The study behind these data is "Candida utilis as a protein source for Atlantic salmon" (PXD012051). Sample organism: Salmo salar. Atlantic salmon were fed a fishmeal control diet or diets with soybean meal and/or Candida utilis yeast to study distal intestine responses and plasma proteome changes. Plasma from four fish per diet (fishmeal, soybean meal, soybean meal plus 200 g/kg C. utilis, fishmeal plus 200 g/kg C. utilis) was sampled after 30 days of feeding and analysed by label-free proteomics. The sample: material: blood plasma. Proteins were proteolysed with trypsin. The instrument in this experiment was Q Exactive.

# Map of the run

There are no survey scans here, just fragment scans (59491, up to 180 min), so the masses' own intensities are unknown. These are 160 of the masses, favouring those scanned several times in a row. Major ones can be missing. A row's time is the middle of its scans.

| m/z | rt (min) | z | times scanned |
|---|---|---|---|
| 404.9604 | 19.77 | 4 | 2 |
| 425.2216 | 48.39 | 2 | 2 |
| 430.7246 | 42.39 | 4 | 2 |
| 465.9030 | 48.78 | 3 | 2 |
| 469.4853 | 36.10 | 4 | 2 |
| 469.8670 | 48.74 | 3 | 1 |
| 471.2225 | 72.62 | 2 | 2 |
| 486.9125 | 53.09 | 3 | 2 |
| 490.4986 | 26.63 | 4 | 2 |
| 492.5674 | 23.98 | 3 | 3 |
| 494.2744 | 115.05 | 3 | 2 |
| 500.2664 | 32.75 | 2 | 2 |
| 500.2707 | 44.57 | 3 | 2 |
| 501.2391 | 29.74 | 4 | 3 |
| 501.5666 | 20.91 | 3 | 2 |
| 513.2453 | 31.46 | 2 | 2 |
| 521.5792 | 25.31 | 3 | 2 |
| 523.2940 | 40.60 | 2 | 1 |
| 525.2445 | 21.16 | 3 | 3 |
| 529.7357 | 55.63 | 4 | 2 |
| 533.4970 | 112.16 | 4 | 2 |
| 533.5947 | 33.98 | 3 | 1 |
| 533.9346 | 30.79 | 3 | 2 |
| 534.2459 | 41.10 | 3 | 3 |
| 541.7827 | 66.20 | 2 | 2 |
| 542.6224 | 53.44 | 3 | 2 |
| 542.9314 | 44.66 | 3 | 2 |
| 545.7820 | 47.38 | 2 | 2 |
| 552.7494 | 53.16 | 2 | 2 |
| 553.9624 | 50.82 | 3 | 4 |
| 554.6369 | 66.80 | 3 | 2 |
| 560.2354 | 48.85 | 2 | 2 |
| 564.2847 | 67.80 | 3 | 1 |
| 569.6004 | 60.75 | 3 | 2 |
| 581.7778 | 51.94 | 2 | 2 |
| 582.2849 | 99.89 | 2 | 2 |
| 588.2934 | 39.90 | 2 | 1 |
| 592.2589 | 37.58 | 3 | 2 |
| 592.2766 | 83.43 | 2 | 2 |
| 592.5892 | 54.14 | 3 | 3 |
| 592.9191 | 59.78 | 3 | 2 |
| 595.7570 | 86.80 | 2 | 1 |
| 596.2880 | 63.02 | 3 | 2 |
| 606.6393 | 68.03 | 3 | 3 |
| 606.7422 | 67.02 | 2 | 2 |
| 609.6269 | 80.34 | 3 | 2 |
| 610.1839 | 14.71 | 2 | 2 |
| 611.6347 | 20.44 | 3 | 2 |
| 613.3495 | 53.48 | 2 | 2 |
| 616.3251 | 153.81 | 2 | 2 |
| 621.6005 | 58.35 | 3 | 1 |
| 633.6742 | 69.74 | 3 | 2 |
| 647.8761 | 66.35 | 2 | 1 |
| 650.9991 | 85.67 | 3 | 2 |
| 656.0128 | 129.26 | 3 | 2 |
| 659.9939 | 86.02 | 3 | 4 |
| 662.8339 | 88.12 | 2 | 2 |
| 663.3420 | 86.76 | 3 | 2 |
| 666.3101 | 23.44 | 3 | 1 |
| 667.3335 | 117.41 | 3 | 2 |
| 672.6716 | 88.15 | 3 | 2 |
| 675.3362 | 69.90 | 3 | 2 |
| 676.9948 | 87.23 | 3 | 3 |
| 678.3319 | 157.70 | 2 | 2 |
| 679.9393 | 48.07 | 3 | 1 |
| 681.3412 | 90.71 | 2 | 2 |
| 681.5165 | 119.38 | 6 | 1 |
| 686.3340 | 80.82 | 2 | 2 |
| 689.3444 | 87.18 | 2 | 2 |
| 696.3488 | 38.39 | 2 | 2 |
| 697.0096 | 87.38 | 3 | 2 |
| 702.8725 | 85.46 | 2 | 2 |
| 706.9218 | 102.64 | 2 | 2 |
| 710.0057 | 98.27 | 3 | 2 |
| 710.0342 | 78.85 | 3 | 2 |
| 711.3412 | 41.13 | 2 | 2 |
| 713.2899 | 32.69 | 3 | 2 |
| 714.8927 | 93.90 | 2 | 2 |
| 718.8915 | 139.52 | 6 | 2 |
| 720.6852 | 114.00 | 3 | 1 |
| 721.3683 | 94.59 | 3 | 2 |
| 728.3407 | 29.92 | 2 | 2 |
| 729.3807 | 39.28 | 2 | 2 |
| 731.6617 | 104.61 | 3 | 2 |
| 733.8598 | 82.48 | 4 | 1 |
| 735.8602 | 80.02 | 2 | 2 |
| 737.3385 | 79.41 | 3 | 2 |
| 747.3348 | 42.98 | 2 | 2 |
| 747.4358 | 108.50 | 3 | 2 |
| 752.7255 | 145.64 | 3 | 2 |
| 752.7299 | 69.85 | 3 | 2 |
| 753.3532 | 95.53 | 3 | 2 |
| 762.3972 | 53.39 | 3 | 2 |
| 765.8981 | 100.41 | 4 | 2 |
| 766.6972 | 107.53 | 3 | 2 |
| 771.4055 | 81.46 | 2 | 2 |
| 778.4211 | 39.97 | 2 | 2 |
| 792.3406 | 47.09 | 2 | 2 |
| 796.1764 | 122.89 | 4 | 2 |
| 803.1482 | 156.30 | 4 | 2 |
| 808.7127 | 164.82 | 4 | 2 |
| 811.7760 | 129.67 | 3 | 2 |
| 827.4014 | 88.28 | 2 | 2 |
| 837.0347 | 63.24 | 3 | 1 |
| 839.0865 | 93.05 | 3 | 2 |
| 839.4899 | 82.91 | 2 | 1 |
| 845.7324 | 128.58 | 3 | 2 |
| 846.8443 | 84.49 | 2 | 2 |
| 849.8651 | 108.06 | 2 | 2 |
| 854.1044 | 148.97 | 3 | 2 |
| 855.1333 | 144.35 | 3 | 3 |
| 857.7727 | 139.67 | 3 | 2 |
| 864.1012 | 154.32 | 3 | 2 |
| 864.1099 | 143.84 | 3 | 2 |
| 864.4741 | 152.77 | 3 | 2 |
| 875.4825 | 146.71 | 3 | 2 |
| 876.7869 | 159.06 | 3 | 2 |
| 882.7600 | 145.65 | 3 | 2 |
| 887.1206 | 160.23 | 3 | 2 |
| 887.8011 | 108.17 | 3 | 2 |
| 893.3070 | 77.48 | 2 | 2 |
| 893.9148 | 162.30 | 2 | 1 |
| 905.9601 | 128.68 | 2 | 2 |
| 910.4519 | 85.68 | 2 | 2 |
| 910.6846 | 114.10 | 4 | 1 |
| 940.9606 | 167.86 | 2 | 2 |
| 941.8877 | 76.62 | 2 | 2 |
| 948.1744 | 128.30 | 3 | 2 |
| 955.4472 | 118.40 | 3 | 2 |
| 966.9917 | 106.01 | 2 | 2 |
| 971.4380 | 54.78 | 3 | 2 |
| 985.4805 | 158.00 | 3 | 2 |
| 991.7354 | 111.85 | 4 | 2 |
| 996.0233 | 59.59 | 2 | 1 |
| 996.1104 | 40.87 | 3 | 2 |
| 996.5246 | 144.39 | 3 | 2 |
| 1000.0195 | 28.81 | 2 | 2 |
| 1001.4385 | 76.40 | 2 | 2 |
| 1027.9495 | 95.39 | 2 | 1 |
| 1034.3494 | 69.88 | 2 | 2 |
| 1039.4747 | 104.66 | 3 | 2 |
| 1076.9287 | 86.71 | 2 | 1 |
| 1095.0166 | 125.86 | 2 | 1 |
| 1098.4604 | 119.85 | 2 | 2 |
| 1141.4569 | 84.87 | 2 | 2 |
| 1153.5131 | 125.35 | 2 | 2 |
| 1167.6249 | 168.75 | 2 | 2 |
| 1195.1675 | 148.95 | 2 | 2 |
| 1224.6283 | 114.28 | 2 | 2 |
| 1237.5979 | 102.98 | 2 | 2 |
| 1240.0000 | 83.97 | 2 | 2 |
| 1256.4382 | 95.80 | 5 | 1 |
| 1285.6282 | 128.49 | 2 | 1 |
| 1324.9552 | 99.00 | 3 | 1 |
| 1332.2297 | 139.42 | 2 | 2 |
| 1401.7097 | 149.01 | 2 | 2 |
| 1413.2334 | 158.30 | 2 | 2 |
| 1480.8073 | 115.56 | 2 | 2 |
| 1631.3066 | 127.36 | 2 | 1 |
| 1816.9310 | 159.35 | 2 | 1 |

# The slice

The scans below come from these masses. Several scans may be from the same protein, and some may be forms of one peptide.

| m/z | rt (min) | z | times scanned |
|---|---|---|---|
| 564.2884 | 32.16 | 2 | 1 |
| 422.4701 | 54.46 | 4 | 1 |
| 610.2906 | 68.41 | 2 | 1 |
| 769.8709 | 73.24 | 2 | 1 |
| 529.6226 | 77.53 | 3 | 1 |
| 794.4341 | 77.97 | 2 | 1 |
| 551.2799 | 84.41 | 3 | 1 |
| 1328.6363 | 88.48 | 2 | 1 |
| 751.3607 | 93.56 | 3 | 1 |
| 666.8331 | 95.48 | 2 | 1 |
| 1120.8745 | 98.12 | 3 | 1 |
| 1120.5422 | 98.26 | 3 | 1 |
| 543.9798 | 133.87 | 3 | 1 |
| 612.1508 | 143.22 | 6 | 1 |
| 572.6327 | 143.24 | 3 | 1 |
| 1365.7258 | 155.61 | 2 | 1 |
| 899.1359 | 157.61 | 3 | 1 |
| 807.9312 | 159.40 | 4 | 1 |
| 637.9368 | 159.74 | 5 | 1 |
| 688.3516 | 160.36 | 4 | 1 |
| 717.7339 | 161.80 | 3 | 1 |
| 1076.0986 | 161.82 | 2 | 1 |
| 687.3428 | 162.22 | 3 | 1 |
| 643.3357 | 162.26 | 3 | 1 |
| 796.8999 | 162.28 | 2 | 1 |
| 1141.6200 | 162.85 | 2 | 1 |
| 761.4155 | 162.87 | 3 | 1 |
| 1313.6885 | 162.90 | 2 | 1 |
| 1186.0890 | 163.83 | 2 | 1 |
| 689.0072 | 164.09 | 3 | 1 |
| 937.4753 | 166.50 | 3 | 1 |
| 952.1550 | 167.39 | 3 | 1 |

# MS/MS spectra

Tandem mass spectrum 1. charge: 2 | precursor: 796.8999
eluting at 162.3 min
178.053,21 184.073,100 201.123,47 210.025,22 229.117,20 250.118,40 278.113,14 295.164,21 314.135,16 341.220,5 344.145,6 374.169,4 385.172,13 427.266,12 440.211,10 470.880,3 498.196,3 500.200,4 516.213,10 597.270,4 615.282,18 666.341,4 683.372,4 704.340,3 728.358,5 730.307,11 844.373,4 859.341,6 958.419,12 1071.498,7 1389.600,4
Interpreted peaks: 295.16 = y2 +YI, 229.12 = b2 +DL, 344.15 = b3 +D, 859.34 = b8, 958.42 = b9 +V, 1071.50 = b10 +L, 201.12 = a2, 314.14 = int(PDT), 341.22 = int(LIN), 385.17 = int(PDTA), 516.21 = int(PDTAM), 615.28 = int(PDTAMV)
Putative IDs:
1) DLDPDTAMVLINYI, probability 0.90
Protein: Alpha-1-antitrypsin homolog (LOC106608112, A0A1S3SAE4)

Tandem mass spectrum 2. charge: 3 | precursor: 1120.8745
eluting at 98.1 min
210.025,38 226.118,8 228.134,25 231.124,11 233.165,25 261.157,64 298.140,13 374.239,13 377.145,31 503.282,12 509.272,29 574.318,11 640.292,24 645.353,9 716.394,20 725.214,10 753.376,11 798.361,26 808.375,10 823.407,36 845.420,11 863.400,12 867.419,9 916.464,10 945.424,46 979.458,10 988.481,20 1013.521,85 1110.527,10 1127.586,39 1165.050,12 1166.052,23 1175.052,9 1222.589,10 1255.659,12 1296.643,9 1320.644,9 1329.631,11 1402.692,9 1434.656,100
Interpreted peaks: 374.24 = y3 +INK, 503.28 = y4 +E, 574.32 = y5 +A, 645.35 = y6 +A, 716.39 = y7 +A, 845.42 = y8 +E, 916.46 = y9 +A, 1013.52 = y10 +P, 1127.59 = y11 +N, 1255.66 = y12 +K, 261.16 = b2 +FL, 988.48 = b8, 1222.59 = b10 +YA, 979.46 = b17^2+, 1110.53 = y11-17, 823.41 = b7-18, 863.40 = b15-18^2+, 1165.05 = b20-18^2+, 233.17 = a2, 228.13 = int(IN), 298.14 = int(PAE)
Putative IDs:
1) FLEDAKHFYASEGFTVDFKNPAEAAAEINK picked at isotope +1, probability 0.75
2) FLEDAKHFYASEGFTVDFKN[+0.9840]PAEAAAEINK, probability 0.15
A deamidated peptide is hard to tell from a heavier isotope of the unmodified one.
Protein: Alpha-1-antitrypsin homolog (LOC106608112, A0A1S3SAE4)

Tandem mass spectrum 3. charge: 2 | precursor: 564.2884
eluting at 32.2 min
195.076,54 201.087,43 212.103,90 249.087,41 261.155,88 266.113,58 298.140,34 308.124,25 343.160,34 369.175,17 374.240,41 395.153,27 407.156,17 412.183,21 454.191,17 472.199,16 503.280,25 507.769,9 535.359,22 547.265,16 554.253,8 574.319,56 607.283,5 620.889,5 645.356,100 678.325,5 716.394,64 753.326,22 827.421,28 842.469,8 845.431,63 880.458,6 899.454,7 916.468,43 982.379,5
Interpreted peaks: 261.16 = y2 +NK, 374.24 = y3 +I, 503.28 = y4 +E, 574.32 = y5 +A, 645.36 = y6 +A, 716.39 = y7 +A, 845.43 = y8 +E, 916.47 = y9 +A, 212.10 = b2 +NP, 412.18 = b4 +AE, 554.25 = b6 +AA, 827.42 = y8-18, 899.45 = y9-17, 195.08 = b2-17, 266.11 = b3-17, 395.15 = b4-17, 607.28 = b7-18, 201.09 = int(AE), 298.14 = int(PAE), 343.16 = int(AEAA), 369.18 = int(PAEA)
Putative IDs:
1) NPAEAAAEINK, probability 0.99
Protein: Alpha-1-antitrypsin homolog (LOC106608112, A0A1S3SAE4)

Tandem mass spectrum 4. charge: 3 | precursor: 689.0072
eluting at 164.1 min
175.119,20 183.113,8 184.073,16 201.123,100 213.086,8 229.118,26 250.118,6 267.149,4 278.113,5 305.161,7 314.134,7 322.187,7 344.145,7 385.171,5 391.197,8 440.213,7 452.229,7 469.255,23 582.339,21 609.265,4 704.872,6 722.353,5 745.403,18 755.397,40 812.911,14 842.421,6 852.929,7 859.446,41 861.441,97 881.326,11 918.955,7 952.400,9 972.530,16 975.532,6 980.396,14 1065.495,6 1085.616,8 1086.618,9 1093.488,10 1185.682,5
Interpreted peaks: none
Putative IDs: none found

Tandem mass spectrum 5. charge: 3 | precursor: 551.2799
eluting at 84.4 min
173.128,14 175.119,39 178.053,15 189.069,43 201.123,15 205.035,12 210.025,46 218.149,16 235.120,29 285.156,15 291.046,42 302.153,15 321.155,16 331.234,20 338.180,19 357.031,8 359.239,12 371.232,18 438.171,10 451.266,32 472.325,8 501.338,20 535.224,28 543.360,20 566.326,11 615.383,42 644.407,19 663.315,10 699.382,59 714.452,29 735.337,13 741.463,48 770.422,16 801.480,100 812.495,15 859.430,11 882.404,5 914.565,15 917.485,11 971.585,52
Interpreted peaks: 175.12 = y1 +R, 338.18 = y2 +Y, 451.27 = y3 +L, 699.38 = y5 +FT, 770.42 = y6 +A, 917.49 = y7 +F, 201.12 = b2 +LS, 735.34 = b7, 882.40 = b8 +F, 321.16 = y2-17, 173.13 = a2, 438.17 = int(HNAD), 535.22 = int(PHNAD)
Putative IDs:
1) LSPHNADFAFTLYR, probability 0.99
Protein: Alpha-1-antitrypsin homolog (LOC106608112, A0A1S3SAE4)
Probably co-isolated: MGLSVNGLLAK (2+), giving 189.07 = b2, 218.15 = y2, 302.15 = b3, 331.23 = y3, 501.34 = y5, 615.38 = y6, 714.45 = y7, 801.48 = y8, 914.57 = y9, 971.59 = y10

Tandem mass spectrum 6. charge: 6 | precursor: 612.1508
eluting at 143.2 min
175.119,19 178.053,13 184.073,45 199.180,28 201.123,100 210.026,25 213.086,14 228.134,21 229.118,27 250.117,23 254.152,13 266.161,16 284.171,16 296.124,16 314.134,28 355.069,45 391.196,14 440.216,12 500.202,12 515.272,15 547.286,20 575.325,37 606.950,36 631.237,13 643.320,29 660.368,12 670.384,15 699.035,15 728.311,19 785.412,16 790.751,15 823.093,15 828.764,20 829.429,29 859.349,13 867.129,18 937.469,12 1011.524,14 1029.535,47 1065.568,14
Interpreted peaks: 284.17 = y2 +HK, 670.38 = y6, 785.41 = y7 +D, 1029.54 = y9 +PF, 515.27 = y9^2+, 790.75 = y19^3+, 828.76 = y20^3+ +N, 229.12 = b2 +DL, 728.31 = b7, 859.35 = b8 +M, 266.16 = y2-18, 1011.52 = y9-18, 201.12 = a2, 296.12 = int(PDT-18), 314.13 = int(PDT), 391.20 = int(INY)
Putative IDs:
1) DLDPDTAMVLINYIFFRGKWDKPFDATLTHK, probability 0.90
Protein: Alpha-1-antitrypsin homolog (LOC106608112, A0A1S3SAE4)

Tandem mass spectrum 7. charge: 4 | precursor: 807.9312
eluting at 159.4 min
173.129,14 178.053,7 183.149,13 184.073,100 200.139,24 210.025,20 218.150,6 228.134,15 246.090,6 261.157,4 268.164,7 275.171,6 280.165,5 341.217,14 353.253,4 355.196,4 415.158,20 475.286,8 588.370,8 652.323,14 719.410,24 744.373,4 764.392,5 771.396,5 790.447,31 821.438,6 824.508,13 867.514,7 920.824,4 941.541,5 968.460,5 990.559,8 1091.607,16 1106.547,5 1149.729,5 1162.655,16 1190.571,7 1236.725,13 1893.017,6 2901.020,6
Interpreted peaks: 218.15 = y2 +AK, 275.17 = y3 +G, 475.29 = y5 +SL, 588.37 = y6 +L, 719.41 = y7 +M, 790.45 = y8 +A, 990.56 = y10 +SL, 1091.61 = y11 +T, 1162.66 = y12 +A, 652.32 = b12^2+, 200.14 = y2-18, 173.13 = a2, 268.16 = int(PLG), 355.20 = int(SPLG)
Putative IDs:
1) SLSKANTENMNIFFSPLGIATSLAMLSLGAK picked at isotope +2, probability 0.90
Protein: Alpha-1-antitrypsin homolog (LOC106608112, A0A1S3SAE4)

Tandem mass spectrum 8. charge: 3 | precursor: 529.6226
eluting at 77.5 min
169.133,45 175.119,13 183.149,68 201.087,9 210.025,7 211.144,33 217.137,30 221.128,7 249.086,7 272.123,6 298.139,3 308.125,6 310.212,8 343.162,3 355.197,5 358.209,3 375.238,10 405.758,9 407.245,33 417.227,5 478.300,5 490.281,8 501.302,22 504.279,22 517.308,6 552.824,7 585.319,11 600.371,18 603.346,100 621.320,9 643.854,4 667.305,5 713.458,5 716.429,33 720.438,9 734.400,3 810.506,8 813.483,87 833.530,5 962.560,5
Compared with scan 3, the neutral mass is about 459.28 Da heavier. Shifted by that mass: scan 3's y2 to 720.44 (y6 here), y3 to 833.53 (y7 here), y4 to 962.56 (y8 here).
Interpreted peaks: 478.30 = y4, 720.44 = y6 +NK, 833.53 = y7 +I, 962.56 = y8 +E, 517.31 = y9^2+ +A, 552.82 = y10^2+ +A, 643.85 = y12-18^2+
Putative IDs:
1) NPAEAAAEINKFIAK, probability 0.90
Protein: Alpha-1-antitrypsin homolog (LOC106608112, A0A1S3SAE4)

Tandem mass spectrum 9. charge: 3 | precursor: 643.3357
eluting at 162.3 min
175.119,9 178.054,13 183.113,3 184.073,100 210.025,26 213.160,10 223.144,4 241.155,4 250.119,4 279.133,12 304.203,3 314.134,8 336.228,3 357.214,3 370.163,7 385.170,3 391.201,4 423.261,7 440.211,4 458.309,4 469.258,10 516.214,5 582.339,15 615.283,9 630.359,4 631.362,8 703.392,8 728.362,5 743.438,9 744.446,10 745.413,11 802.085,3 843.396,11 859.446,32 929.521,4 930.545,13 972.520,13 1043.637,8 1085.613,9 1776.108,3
Interpreted peaks: 175.12 = y1 +R, 469.26 = y3 +FF, 582.34 = y4 +I, 745.41 = y5 +Y, 859.45 = y6 +N, 972.52 = y7 +I, 1085.61 = y8 +L, 843.40 = b8, 314.13 = int(PDT), 385.17 = int(PDTA), 391.20 = int(INY), 516.21 = int(PDTAM), 615.28 = int(PDTAMV)
Putative IDs:
1) LDPDTAMVLINYIFFR, probability 0.90
Protein: Alpha-1-antitrypsin homolog (LOC106608112, A0A1S3SAE4)

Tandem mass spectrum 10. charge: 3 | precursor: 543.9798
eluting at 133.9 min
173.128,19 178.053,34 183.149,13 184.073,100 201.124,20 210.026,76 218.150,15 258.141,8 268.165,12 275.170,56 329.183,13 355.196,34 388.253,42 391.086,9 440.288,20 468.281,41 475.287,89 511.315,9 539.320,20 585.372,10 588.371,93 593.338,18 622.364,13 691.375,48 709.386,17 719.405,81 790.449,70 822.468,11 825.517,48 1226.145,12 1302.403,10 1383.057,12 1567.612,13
Interpreted peaks: 218.15 = y2 +AK, 275.17 = y3 +G, 388.25 = y4 +L, 475.29 = y5 +S, 588.37 = y6 +L, 719.41 = y7 +M, 790.45 = y8 +A, 355.20 = b4, 468.28 = b5 +I, 539.32 = b6 +A, 201.12 = y2-17, 258.14 = y3-17, 709.39 = b8-18, 822.47 = b9-18, 440.29 = a5, 268.17 = int(PLG), 329.18 = int(SLGA)
Putative IDs:
1) SPLGIATSLAMLSLGAK, probability 0.99
Protein: Alpha-1-antitrypsin homolog (LOC106608112, A0A1S3SAE4)

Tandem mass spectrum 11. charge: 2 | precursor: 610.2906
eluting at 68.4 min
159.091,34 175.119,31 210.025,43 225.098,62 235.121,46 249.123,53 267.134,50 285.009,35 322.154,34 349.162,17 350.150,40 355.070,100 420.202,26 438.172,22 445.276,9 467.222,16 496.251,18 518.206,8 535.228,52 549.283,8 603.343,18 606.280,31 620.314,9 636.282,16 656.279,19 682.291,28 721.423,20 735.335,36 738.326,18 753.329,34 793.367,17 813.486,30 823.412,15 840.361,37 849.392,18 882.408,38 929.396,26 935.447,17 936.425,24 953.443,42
Compared with scan 5, this peptide measures about 432.25 Da lighter. The peaks in common include scan 5's b7 and b8. Moved by the same mass: that scan's y5 to 267.13 (y2 here).
Interpreted peaks: 267.13 = y2 +FT, 549.28 = b5, 620.31 = b6 +A, 735.34 = b7 +D, 882.41 = b8 +F, 953.44 = b9 +A, 249.12 = y2-18, 467.22 = y4-18, 935.45 = b9-18, 936.43 = b9-17, 349.16 = int(PHN), 438.17 = int(HNAD), 535.23 = int(PHNAD), 682.29 = int(PHNADF)
Putative IDs:
1) LSPHNADFAFT, probability 0.99
Protein: Alpha-1-antitrypsin homolog (LOC106608112, A0A1S3SAE4)

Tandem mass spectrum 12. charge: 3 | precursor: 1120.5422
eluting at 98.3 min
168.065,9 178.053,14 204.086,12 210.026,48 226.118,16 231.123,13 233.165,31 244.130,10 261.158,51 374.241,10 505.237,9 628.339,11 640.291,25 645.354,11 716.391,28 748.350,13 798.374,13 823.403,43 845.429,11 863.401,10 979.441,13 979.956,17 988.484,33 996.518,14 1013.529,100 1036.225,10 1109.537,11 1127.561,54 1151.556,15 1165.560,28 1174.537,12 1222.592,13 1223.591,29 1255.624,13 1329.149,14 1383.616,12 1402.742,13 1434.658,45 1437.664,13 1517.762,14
Against scan 3, this peptide measures about 2232.04 Da heavier. The peaks in common include scan 3's y3, y6, y7 and y8.
Interpreted peaks: 374.24 = y3 +INK, 645.35 = y6 +AAE, 716.39 = y7 +A, 845.43 = y8 +E, 1013.53 = y10 +PA, 1127.56 = y11 +N, 628.34 = y12^2+ +K, 1402.74 = y13 +F, 1517.76 = y14 +D, 261.16 = b2 +FL, 505.24 = b4 +ED, 988.48 = b8, 1151.56 = b9 +Y, 1222.59 = b10 +A, 748.35 = b13^2+ +SEG, 979.44 = b17^2+, 244.13 = y2-17, 996.52 = y10-17, 1109.54 = y11-18, 823.40 = b7-18, 863.40 = b15-18^2+, 1165.56 = b20-17^2+, 233.17 = a2
Putative IDs:
1) FLEDAKHFYASEGFTVDFKNPAEAAAEINK, probability 0.99
Protein: Alpha-1-antitrypsin homolog (LOC106608112, A0A1S3SAE4)

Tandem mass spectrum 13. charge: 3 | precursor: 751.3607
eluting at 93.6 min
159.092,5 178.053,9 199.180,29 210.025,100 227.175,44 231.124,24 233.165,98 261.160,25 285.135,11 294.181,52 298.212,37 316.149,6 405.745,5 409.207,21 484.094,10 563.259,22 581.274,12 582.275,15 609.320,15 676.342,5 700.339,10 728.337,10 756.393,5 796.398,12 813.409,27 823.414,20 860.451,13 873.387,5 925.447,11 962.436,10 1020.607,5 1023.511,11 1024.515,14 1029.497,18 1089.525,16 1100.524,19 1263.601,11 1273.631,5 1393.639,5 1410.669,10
Interpreted peaks: 294.18 = y2 +FK, 409.21 = y3 +D, 609.32 = y5 +TV, 756.39 = y6 +F, 813.41 = y7 +G, 1029.50 = y9 +SE, 1100.52 = y10 +A, 1263.60 = y11 +Y, 1410.67 = y12 +F, 261.16 = b2 +FL, 796.40 = y7-17, 925.45 = y8-17, 1393.64 = y12-17, 823.41 = b7-18, 233.17 = a2, 285.14 = int(HF), 316.15 = int(TVD)
Putative IDs:
1) FLEDAKHFYASEGFTVDFK picked at isotope +1, probability 0.99
Protein: Alpha-1-antitrypsin homolog (LOC106608112, A0A1S3SAE4)

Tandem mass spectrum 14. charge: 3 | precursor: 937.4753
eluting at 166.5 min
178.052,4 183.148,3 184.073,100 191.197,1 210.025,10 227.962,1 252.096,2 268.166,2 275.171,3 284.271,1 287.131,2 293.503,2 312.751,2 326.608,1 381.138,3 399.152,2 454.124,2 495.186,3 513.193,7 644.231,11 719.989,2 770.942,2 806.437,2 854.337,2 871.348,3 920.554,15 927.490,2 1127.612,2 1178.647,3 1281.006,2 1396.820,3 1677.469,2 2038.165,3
Interpreted peaks: 275.17 = y3 +GAK, 806.44 = y8, 1178.65 = y12, 399.15 = b4, 513.19 = b5 +N, 644.23 = b6 +M, 871.35 = b8 +NI, 770.94 = y16-18^2+, 252.10 = b3-18, 381.14 = b4-18, 495.19 = b5-18, 854.34 = b8-17, 268.17 = int(PLG)
Putative IDs:
1) AN[-17.0265]TENMNIFFSPLGIATSLAM[+15.9949]LSLGAK, probability 0.35
Protein: Alpha-1-antitrypsin homolog (LOC106608112, A0A1S3SAE4), if the peptide is right

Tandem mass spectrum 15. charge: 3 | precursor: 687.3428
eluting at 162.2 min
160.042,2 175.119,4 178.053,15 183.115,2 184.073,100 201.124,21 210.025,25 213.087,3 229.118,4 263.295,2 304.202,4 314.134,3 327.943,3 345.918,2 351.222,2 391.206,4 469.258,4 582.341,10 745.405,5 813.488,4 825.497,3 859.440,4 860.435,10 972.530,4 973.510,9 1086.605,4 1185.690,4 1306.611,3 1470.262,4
Against scan 9, the neutral mass is about 132.02 Da heavier. Recurring here: scan 9's y1, y3, y4 and y5.
Interpreted peaks: 175.12 = y1 +R, 469.26 = y3 +FF, 582.34 = y4 +I, 745.41 = y5 +Y, 860.44 = y6 +N[+0.9840], 973.51 = y7 +I, 1086.61 = y8 +L, 229.12 = b2 +DL, 201.12 = a2, 314.13 = int(PDT)
Putative IDs:
1) DLDPDTAM[+15.9949]VLIN[+0.9840]YIFFR, probability 0.90
Protein: Alpha-1-antitrypsin homolog (LOC106608112, A0A1S3SAE4)

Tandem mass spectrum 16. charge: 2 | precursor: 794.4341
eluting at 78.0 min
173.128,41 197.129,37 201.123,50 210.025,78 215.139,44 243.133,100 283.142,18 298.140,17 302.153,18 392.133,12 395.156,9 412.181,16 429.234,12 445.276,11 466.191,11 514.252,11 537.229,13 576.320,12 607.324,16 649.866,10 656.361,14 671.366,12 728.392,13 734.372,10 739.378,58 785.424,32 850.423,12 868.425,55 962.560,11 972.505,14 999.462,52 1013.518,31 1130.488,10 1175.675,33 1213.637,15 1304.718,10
Interpreted peaks: 962.56 = y8, 1175.68 = y11 +AAA, 1304.72 = y12 +E, 283.14 = b3 +NPA, 412.18 = b4 +E, 201.12 = y2-17, 728.39 = y14-17^2+, 395.16 = b4-17, 466.19 = b5-17, 537.23 = b6-17, 298.14 = int(PAE)
Putative IDs:
1) NPAEAAAEINKFIAK picked at isotope +1, probability 0.60
Protein: Alpha-1-antitrypsin homolog (LOC106608112, A0A1S3SAE4), if the peptide is right

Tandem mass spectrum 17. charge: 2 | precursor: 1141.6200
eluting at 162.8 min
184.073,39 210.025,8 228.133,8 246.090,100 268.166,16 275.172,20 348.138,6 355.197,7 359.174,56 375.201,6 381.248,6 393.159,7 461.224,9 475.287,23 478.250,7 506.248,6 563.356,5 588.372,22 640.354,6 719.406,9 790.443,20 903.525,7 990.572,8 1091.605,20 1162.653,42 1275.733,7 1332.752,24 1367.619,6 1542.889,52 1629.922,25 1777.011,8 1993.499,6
Compared with scan 10, the neutral mass is about 652.31 Da heavier. Shared peaks include scan 10's y3, y5, y6, y7 and y8.
Interpreted peaks: 275.17 = y3 +GAK, 475.29 = y5 +SL, 588.37 = y6 +L, 719.41 = y7 +M, 790.44 = y8 +A, 903.53 = y9 +L, 990.57 = y10 +S, 1091.61 = y11 +T, 1162.65 = y12 +A, 1275.73 = y13 +I, 1332.75 = y14 +G, 1542.89 = y16 +PL, 1629.92 = y17 +S, 1777.01 = y18 +F, 246.09 = b2 +MN, 359.17 = b3 +I, 506.25 = b4 +F, 478.25 = a4, 228.13 = int(NI), 268.17 = int(PLG), 355.20 = int(SPLG), 375.20 = int(NIF), 381.25 = int(PLGI)
Putative IDs:
1) MNIFFSPLGIATSLAMLSLGAK, probability 0.99
Protein: Alpha-1-antitrypsin homolog (LOC106608112, A0A1S3SAE4)

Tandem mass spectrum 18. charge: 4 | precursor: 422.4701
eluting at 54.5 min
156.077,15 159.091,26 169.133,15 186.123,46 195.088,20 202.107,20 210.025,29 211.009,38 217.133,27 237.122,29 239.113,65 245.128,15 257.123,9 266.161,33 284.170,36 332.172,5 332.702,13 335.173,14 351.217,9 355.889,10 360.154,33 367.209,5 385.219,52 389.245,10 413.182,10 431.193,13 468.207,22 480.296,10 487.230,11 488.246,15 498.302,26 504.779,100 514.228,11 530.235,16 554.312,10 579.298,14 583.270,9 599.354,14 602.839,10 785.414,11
Interpreted peaks: none
Putative IDs: no reliable match

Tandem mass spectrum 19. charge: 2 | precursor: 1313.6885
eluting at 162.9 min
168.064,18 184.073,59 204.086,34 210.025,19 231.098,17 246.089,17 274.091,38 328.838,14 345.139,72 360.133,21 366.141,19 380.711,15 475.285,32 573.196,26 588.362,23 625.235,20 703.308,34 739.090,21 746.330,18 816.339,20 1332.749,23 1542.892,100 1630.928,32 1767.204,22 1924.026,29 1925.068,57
Relative to scan 17, the neutral mass is about 344.14 Da heavier. Recurring here: scan 17's y5, y6, y14 and y16. Shifted by that mass: scan 17's b3 to 703.31 (b6 here).
Interpreted peaks: 475.29 = y5, 588.36 = y6 +L, 1332.75 = y14, 1542.89 = y16 +PL, 1924.03 = y19 +FFS, 231.10 = b2 +TE, 345.14 = b3 +N, 703.31 = b6 +MNI, 573.20 = b5-17, 246.09 = int(NM), 360.13 = int(NMN)
Putative IDs:
1) TENMNIFFSPLGIATSLAMLSLGAK, probability 0.90
Protein: Alpha-1-antitrypsin homolog (LOC106608112, A0A1S3SAE4)

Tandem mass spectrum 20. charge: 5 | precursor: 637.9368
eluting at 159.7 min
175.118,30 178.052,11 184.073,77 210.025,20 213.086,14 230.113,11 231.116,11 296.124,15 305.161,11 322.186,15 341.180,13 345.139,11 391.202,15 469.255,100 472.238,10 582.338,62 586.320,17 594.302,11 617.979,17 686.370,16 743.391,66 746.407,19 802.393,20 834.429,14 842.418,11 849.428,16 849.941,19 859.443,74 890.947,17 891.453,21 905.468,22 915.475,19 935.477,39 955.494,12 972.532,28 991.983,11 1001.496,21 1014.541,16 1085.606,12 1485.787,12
Interpreted peaks: 175.12 = y1 +R, 322.19 = y2 +F, 469.26 = y3 +F, 582.34 = y4 +I, 859.44 = y6 +NY, 972.53 = y7 +I, 1085.61 = y8 +L, 230.11 = b2 +TQ, 345.14 = b3 +D, 586.32 = b5 +KI, 802.39 = b7 +TD, 915.48 = b8 +I, 1014.54 = b9 +V, 1485.79 = b13, 743.39 = b13^2+, 849.43 = b15^2+ +PD, 935.48 = b17^2+ +TA, 305.16 = y2-17, 842.42 = y6-17, 955.49 = y7-17, 213.09 = b2-17, 890.95 = b16-18^2+, 991.98 = b18-18^2+, 231.12 = int(MV), 472.24 = int(KDLD), 891.45 = b16-18^2+ 13C
Putative IDs:
1) TQDKITDIVKDLDPDTAMVLINYIFFR picked at isotope +1, probability 0.99
Protein: Alpha-1-antitrypsin homolog (LOC106608112, A0A1S3SAE4)

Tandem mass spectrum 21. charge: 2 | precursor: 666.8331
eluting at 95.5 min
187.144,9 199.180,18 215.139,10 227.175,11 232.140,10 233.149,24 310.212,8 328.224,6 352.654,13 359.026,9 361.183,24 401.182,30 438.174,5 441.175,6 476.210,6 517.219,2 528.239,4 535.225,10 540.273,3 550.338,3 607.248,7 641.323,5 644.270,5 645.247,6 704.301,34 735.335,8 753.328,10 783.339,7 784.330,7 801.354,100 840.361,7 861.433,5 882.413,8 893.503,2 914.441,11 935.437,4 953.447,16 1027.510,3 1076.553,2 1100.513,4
Compared with scan 11, the neutral mass is about 113.08 Da heavier. The peaks in common include that scan's b7, b8 and b9.
Interpreted peaks: 233.15 = y2 +TL, 735.34 = b7, 882.41 = b8 +F, 953.45 = b9 +A, 1100.51 = b10 +F, 215.14 = y2-18, 935.44 = b9-18
Putative IDs:
1) LSPHNADFAFTL, probability 0.85
Protein: Alpha-1-antitrypsin homolog (LOC106608112, A0A1S3SAE4)

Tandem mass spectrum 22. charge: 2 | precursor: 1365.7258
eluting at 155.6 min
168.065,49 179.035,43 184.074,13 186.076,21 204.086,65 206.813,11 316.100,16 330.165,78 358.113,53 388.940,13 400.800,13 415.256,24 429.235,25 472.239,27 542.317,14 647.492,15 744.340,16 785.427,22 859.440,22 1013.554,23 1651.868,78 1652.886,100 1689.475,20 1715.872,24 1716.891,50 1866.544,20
Interpreted peaks: 859.44 = y6, 1715.87 = y14, 330.17 = b3 +ITD, 542.32 = b5 +IV, 785.43 = b7 +KD, 1013.55 = b9 +LD, 1651.87 = y14-64, 429.24 = int(TDIV), 472.24 = int(KDLD)
Putative IDs:
1) ITDIVKDLDPDTAM[+15.9949]VLINYIFFR picked at isotope +2, probability 0.60
Protein: Alpha-1-antitrypsin homolog (LOC106608112, A0A1S3SAE4), if the peptide is right

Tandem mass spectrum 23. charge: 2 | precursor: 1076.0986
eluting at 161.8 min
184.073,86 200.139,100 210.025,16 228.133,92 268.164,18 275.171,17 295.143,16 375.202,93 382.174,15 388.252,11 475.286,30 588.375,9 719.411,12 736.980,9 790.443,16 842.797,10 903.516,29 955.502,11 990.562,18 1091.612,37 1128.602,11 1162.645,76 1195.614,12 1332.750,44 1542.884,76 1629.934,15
Relative to scan 17, the neutral mass is about 131.04 Da lighter. Recurring here: scan 17's y7, y8, y10, y11, y12, y14, y16 and y17. Shifted by that mass: scan 17's b3 to 228.13 (b2 here), b4 to 375.20 (b3 here).
Interpreted peaks: 275.17 = y3 +GAK, 388.25 = y4 +L, 475.29 = y5 +S, 588.38 = y6 +L, 719.41 = y7 +M, 790.44 = y8 +A, 990.56 = y10 +SL, 1091.61 = y11 +T, 1162.65 = y12 +A, 1332.75 = y14 +GI, 1542.88 = y16 +PL, 1629.93 = y17 +S, 228.13 = b2 +NI, 375.20 = b3 +F, 200.14 = a2, 268.16 = int(PLG), 295.14 = int(FF), 382.17 = int(FFS)
Putative IDs:
1) NIFFSPLGIATSLAMLSLGAK, probability 0.99
Protein: Alpha-1-antitrypsin homolog (LOC106608112, A0A1S3SAE4)

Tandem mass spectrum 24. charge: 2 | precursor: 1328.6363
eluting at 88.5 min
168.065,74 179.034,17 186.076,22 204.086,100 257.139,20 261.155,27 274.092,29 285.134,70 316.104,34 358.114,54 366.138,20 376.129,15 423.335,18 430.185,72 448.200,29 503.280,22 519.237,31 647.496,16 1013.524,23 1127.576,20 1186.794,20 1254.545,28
Compared with scan 12, the neutral mass is about 703.35 Da lighter. Recurring here: scan 12's y10 and y11. Moved by the same mass: scan 12's b8 to 285.13 (b2 here), b9 to 448.20 (b3 here), b10 to 519.24 (b4 here).
Interpreted peaks: 261.16 = y2 +NK, 503.28 = y4 +EI, 1013.52 = y10, 1127.58 = y11 +N, 285.13 = b2 +HF, 448.20 = b3 +Y, 519.24 = b4 +A, 1254.55 = b11, 430.19 = b3-18, 257.14 = a2
Putative IDs:
1) HFYASEGFTVDFKNPAEAAAEINK, probability 0.90
Protein: Alpha-1-antitrypsin homolog (LOC106608112, A0A1S3SAE4)

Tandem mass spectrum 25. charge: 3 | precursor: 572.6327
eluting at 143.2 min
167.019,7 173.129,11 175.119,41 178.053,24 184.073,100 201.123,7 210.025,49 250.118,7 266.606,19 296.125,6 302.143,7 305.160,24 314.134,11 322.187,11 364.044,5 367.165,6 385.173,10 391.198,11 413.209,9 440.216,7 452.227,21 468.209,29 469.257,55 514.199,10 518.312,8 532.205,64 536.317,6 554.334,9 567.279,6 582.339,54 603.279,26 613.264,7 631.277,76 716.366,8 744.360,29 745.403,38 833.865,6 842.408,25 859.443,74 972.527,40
Relative to scan 9, this peptide measures about 212.11 Da lighter. Shared peaks include that scan's y1, y3, y4, y5, y6 and y7. Shifted by that mass: scan 9's b8 to 631.28 (b6 here).
Interpreted peaks: 175.12 = y1 +R, 322.19 = y2 +F, 469.26 = y3 +F, 582.34 = y4 +I, 745.40 = y5 +Y, 859.44 = y6 +N, 972.53 = y7 +I, 314.13 = b3 +PDT, 385.17 = b4 +A, 532.21 = b5 +M[+15.9949], 631.28 = b6 +V, 744.36 = b7 +L, 305.16 = y2-17, 452.23 = y3-17, 842.41 = y6-17, 296.13 = b3-18, 367.17 = b4-18, 468.21 = b5-64, 514.20 = b5-18, 567.28 = b6-64, 613.26 = b6-18, 603.28 = a6, 716.37 = a7, 391.20 = int(INY)
Putative IDs:
1) PDTAM[+15.9949]VLINYIFFR, probability 0.99
Protein: Alpha-1-antitrypsin homolog (LOC106608112, A0A1S3SAE4)

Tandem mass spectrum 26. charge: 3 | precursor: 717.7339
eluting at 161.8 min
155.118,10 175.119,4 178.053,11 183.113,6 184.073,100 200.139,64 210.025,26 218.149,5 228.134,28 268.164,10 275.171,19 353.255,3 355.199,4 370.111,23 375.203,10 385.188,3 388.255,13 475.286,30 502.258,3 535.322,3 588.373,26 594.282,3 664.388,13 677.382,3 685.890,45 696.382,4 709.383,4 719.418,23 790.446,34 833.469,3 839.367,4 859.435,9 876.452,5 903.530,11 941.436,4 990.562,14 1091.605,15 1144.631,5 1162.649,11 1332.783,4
The same neutral mass as scan 23, at another charge and at about the same time. Recurring here: scan 23's y3, y4, y5, y6, y8, y10, y11 and y12.
Interpreted peaks: 218.15 = y2 +AK, 275.17 = y3 +G, 388.26 = y4 +L, 475.29 = y5 +S, 588.37 = y6 +L, 790.45 = y8 +AM, 903.53 = y9 +L, 990.56 = y10 +S, 1091.61 = y11 +T, 1162.65 = y12 +A, 228.13 = b2 +NI, 375.20 = b3 +F, 876.45 = b8, 1144.63 = y12-18, 859.44 = b8-17, 200.14 = a2, 268.16 = int(PLG), 355.20 = int(SPLG)
Putative IDs:
1) NIFFSPLGIATSLAMLSLGAK, probability 0.99
Protein: Alpha-1-antitrypsin homolog (LOC106608112, A0A1S3SAE4)

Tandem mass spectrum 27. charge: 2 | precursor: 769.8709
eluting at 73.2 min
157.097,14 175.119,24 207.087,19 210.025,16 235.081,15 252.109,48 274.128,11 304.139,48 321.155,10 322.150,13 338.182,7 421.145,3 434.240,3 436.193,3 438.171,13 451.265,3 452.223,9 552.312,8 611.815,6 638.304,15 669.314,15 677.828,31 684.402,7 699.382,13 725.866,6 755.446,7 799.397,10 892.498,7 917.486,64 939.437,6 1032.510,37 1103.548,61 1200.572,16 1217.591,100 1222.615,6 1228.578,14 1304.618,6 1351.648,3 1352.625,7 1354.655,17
Against scan 5, this peptide measures about 113.09 Da lighter. Recurring here: that scan's y1, y2, y3, y5 and y7.
Interpreted peaks: 175.12 = y1 +R, 338.18 = y2 +Y, 451.27 = y3 +L, 552.31 = y4 +T, 699.38 = y5 +F, 917.49 = y7 +FA, 1032.51 = y8 +D, 1103.55 = y9 +A, 1217.59 = y10 +N, 1354.66 = y11 +H, 677.83 = y11^2+, 322.15 = b3 +SPH, 436.19 = b4 +N, 321.16 = y2-17, 434.24 = y3-17, 1200.57 = y10-17, 669.31 = y11-17^2+, 304.14 = b3-18, 157.10 = a2, 252.11 = int(HN), 438.17 = int(HNAD)
Putative IDs:
1) SPHNADFAFTLYR, probability 0.99
Protein: Alpha-1-antitrypsin homolog (LOC106608112, A0A1S3SAE4)

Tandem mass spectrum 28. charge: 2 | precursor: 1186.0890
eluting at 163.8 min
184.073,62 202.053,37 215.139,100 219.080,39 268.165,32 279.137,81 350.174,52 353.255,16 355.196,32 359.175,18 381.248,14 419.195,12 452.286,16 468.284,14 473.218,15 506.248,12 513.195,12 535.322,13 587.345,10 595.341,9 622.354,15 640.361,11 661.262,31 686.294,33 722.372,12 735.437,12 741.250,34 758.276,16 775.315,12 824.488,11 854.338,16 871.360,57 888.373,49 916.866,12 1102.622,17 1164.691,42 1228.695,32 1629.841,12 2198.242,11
Interpreted peaks: 279.14 = y2 +M[+15.9949]L, 350.17 = y3 +A, 722.37 = y7, 1102.62 = y11, 661.26 = b6, 775.32 = b7 +N, 888.37 = b8 +I, 215.14 = y2-64, 513.20 = b5-17, 758.28 = b7-17, 871.36 = b8-17, 268.17 = int(PLG), 355.20 = int(SPLG), 359.18 = int(MNI), 381.25 = int(PLGI), 419.20 = int(SLAM[+15.9949]), 452.29 = int(PLGIA), 473.22 = int(NMNI)
Putative IDs:
1) ANTENMNIFFSPLGIATSLAM[+15.9949]L, probability 0.90
Protein: Alpha-1-antitrypsin homolog (LOC106608112, A0A1S3SAE4)

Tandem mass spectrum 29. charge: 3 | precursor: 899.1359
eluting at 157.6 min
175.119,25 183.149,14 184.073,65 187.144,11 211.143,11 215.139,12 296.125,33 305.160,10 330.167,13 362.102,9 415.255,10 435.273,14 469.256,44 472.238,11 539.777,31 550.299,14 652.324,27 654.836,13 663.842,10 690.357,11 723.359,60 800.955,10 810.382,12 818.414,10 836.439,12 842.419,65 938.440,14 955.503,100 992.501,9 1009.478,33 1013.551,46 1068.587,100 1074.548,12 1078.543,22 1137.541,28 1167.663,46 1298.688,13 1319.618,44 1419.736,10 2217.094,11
Interpreted peaks: 175.12 = y1 +R, 469.26 = y3 +FF, 842.42 = y6 +N[-17.0265]YI, 955.50 = y7 +I, 1068.59 = y8 +L, 1167.66 = y9 +V, 1298.69 = y10 +M, 215.14 = b2 +IT, 330.17 = b3 +D, 1013.55 = b9, 663.84 = b12^2+ +PDT, 305.16 = y2-17, 654.84 = b12-18^2+, 690.36 = b13-18^2+, 187.14 = a2, 472.24 = int(KDLD)
Putative IDs:
1) ITDIVKDLDPDTAMVLIN[-17.0265]YIFFR, probability 0.70
Protein: Alpha-1-antitrypsin homolog (LOC106608112, A0A1S3SAE4), if the peptide is right

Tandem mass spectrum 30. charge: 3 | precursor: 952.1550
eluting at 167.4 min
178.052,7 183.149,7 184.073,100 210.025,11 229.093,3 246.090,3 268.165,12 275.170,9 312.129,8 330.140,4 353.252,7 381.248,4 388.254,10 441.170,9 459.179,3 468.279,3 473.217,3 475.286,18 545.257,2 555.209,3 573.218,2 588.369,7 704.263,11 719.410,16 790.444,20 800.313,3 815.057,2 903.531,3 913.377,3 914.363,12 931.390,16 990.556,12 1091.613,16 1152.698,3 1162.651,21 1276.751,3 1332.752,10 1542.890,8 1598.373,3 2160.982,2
Against scan 19, this peptide measures about 228.08 Da heavier. The peaks in common include scan 19's y5, y6, y14 and y16. Shifted by that mass: scan 19's b2 to 459.18 (b4 here), b3 to 573.22 (b5 here), b6 to 931.39 (b8 here).
Interpreted peaks: 275.17 = y3 +GAK, 388.25 = y4 +L, 475.29 = y5 +S, 588.37 = y6 +L, 719.41 = y7 +M, 790.44 = y8 +A, 903.53 = y9 +L, 990.56 = y10 +S, 1091.61 = y11 +T, 1162.65 = y12 +A, 1332.75 = y14 +GI, 1542.89 = y16 +PL, 229.09 = b2 +[+43.0058]-AN, 330.14 = b3 +T, 459.18 = b4 +E, 573.22 = b5 +N, 704.26 = b6 +M, 931.39 = b8 +NI, 312.13 = b3-18, 441.17 = b4-18, 555.21 = b5-18, 913.38 = b8-18, 914.36 = b8-17, 246.09 = int(NM), 268.17 = int(PLG), 381.25 = int(PLGI), 473.22 = int(NMNI)
Putative IDs:
1) [+43.0058]-ANTENMNIFFSPLGIATSLAMLSLGAK, probability 0.85
Protein: Alpha-1-antitrypsin homolog (LOC106608112, A0A1S3SAE4)

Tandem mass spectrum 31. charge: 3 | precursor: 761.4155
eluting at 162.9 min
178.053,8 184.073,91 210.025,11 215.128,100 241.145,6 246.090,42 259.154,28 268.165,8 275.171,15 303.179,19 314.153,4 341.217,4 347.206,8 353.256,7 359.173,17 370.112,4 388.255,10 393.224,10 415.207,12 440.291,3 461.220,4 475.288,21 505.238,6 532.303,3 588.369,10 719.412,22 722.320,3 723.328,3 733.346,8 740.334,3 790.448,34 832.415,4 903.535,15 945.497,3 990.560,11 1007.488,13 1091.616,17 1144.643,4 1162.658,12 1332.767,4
Same neutral mass as scan 17, at another charge and at about the same time. Recurring here: scan 17's y6, y7, y8, y9, y10, y11, y12 and y14.
Interpreted peaks: 275.17 = y3 +GAK, 388.26 = y4 +L, 475.29 = y5 +S, 588.37 = y6 +L, 719.41 = y7 +M, 790.45 = y8 +A, 903.54 = y9 +L, 990.56 = y10 +S, 1091.62 = y11 +T, 1162.66 = y12 +A, 1332.77 = y14 +GI, 246.09 = b2 +MN, 359.17 = b3 +I, 740.33 = b6 +FFS, 1007.49 = b9 +PLG, 1144.64 = y12-18, 722.32 = b6-18, 723.33 = b6-17, 268.17 = int(PLG)
Putative IDs:
1) MNIFFSPLGIATSLAMLSLGAK, probability 0.99
Protein: Alpha-1-antitrypsin homolog (LOC106608112, A0A1S3SAE4)

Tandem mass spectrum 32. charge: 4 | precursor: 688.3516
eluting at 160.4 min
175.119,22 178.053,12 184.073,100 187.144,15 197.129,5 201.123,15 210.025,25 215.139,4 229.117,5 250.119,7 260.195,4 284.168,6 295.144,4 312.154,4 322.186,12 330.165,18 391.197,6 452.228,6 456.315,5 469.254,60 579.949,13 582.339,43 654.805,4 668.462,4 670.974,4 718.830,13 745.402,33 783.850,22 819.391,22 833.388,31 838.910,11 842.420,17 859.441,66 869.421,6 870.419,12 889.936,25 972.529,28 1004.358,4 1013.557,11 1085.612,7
Against scan 9, this peptide measures about 822.39 Da heavier. The peaks in common include scan 9's y1, y3, y4, y5, y6, y7 and y8.
Interpreted peaks: 175.12 = y1 +R, 322.19 = y2 +F, 469.25 = y3 +F, 582.34 = y4 +I, 745.40 = y5 +Y, 859.44 = y6 +N, 972.53 = y7 +I, 1085.61 = y8 +L, 869.42 = y14^2+, 215.14 = b2 +IT, 330.17 = b3 +D, 1013.56 = b9, 783.85 = b14^2+, 833.39 = b15^2+ +V, 889.94 = b16^2+ +L, 452.23 = y3-17, 842.42 = y6-17, 197.13 = b2-18, 312.15 = b3-18, 187.14 = a2, 201.12 = int(DI-28), 229.12 = int(DI), 295.14 = int(FF), 391.20 = int(INY)
Putative IDs:
1) ITDIVKDLDPDTAMVLINYIFFR plus a potassium ion in place of a proton (+37.956 Da), site not determined, probability 0.90
Protein: Alpha-1-antitrypsin homolog (LOC106608112, A0A1S3SAE4)

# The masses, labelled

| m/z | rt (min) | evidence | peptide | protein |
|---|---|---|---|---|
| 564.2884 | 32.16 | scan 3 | NPAEAAAEINK | Alpha-1-antitrypsin homolog (A0A1S3SAE4) |
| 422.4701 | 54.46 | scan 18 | unlabelled | - |
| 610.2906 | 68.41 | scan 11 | LSPHNADFAFT | Alpha-1-antitrypsin homolog (A0A1S3SAE4) |
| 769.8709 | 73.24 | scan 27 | SPHNADFAFTLYR | Alpha-1-antitrypsin homolog (A0A1S3SAE4) |
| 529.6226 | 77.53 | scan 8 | NPAEAAAEINKFIAK | Alpha-1-antitrypsin homolog (A0A1S3SAE4) |
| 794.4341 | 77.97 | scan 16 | NPAEAAAEINKFIAK picked at isotope +1 (uncertain) | Alpha-1-antitrypsin homolog (A0A1S3SAE4), if the peptide is right |
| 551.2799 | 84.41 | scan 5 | LSPHNADFAFTLYR | Alpha-1-antitrypsin homolog (A0A1S3SAE4) |
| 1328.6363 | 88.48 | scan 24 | HFYASEGFTVDFKNPAEAAAEINK | Alpha-1-antitrypsin homolog (A0A1S3SAE4) |
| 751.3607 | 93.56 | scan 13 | FLEDAKHFYASEGFTVDFK picked at isotope +1 | Alpha-1-antitrypsin homolog (A0A1S3SAE4) |
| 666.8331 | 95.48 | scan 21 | LSPHNADFAFTL | Alpha-1-antitrypsin homolog (A0A1S3SAE4) |
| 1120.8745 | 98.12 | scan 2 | FLEDAKHFYASEGFTVDFKNPAEAAAEINK picked at isotope +1 (uncertain) | Alpha-1-antitrypsin homolog (A0A1S3SAE4) |
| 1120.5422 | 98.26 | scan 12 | FLEDAKHFYASEGFTVDFKNPAEAAAEINK | Alpha-1-antitrypsin homolog (A0A1S3SAE4) |
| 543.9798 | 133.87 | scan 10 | SPLGIATSLAMLSLGAK | Alpha-1-antitrypsin homolog (A0A1S3SAE4) |
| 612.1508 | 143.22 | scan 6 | DLDPDTAMVLINYIFFRGKWDKPFDATLTHK | Alpha-1-antitrypsin homolog (A0A1S3SAE4) |
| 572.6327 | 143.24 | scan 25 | PDTAM[+15.9949]VLINYIFFR | Alpha-1-antitrypsin homolog (A0A1S3SAE4) |
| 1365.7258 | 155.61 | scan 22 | ITDIVKDLDPDTAM[+15.9949]VLINYIFFR picked at isotope +2 (uncertain) | Alpha-1-antitrypsin homolog (A0A1S3SAE4), if the peptide is right |
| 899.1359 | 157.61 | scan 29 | ITDIVKDLDPDTAMVLIN[-17.0265]YIFFR (uncertain) | Alpha-1-antitrypsin homolog (A0A1S3SAE4), if the peptide is right |
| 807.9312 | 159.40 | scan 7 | SLSKANTENMNIFFSPLGIATSLAMLSLGAK picked at isotope +2 | Alpha-1-antitrypsin homolog (A0A1S3SAE4) |
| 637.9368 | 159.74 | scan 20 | TQDKITDIVKDLDPDTAMVLINYIFFR picked at isotope +1 | Alpha-1-antitrypsin homolog (A0A1S3SAE4) |
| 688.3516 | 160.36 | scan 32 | ITDIVKDLDPDTAMVLINYIFFR with a potassium ion in place of a proton (+37.956 Da); the site is not settled | Alpha-1-antitrypsin homolog (A0A1S3SAE4) |
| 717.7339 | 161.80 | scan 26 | NIFFSPLGIATSLAMLSLGAK | Alpha-1-antitrypsin homolog (A0A1S3SAE4) |
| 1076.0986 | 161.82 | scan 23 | NIFFSPLGIATSLAMLSLGAK | Alpha-1-antitrypsin homolog (A0A1S3SAE4) |
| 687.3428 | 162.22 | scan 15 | DLDPDTAM[+15.9949]VLIN[+0.9840]YIFFR | Alpha-1-antitrypsin homolog (A0A1S3SAE4) |
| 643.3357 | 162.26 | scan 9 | LDPDTAMVLINYIFFR | Alpha-1-antitrypsin homolog (A0A1S3SAE4) |
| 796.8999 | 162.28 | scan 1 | DLDPDTAMVLINYI | Alpha-1-antitrypsin homolog (A0A1S3SAE4) |
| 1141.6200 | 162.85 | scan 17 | MNIFFSPLGIATSLAMLSLGAK | Alpha-1-antitrypsin homolog (A0A1S3SAE4) |
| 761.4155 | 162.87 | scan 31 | MNIFFSPLGIATSLAMLSLGAK | Alpha-1-antitrypsin homolog (A0A1S3SAE4) |
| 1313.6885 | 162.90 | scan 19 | TENMNIFFSPLGIATSLAMLSLGAK | Alpha-1-antitrypsin homolog (A0A1S3SAE4) |
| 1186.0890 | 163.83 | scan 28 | ANTENMNIFFSPLGIATSLAM[+15.9949]L | Alpha-1-antitrypsin homolog (A0A1S3SAE4) |
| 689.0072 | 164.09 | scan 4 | unlabelled | - |
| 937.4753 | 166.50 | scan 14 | AN[-17.0265]TENMNIFFSPLGIATSLAM[+15.9949]LSLGAK (only a guess) | Alpha-1-antitrypsin homolog (A0A1S3SAE4), if the peptide is right |
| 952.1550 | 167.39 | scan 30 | [+43.0058]-ANTENMNIFFSPLGIATSLAMLSLGAK | Alpha-1-antitrypsin homolog (A0A1S3SAE4) |

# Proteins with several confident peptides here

- Scans 1, 2, 3, 5, 6, 7, 8, 9, 10, 11, 12, 13, 15, 17, 19, 20, 21, 23, 24, 25, 26, 27, 28, 30, 31 and 32: 23 peptides of Alpha-1-antitrypsin homolog (LOC106608112, A0A1S3SAE4). These scans cover residues 59-103, 162-195 and 197-237 of its 426 residues. Scans 14, 16, 22 and 29 may belong here too.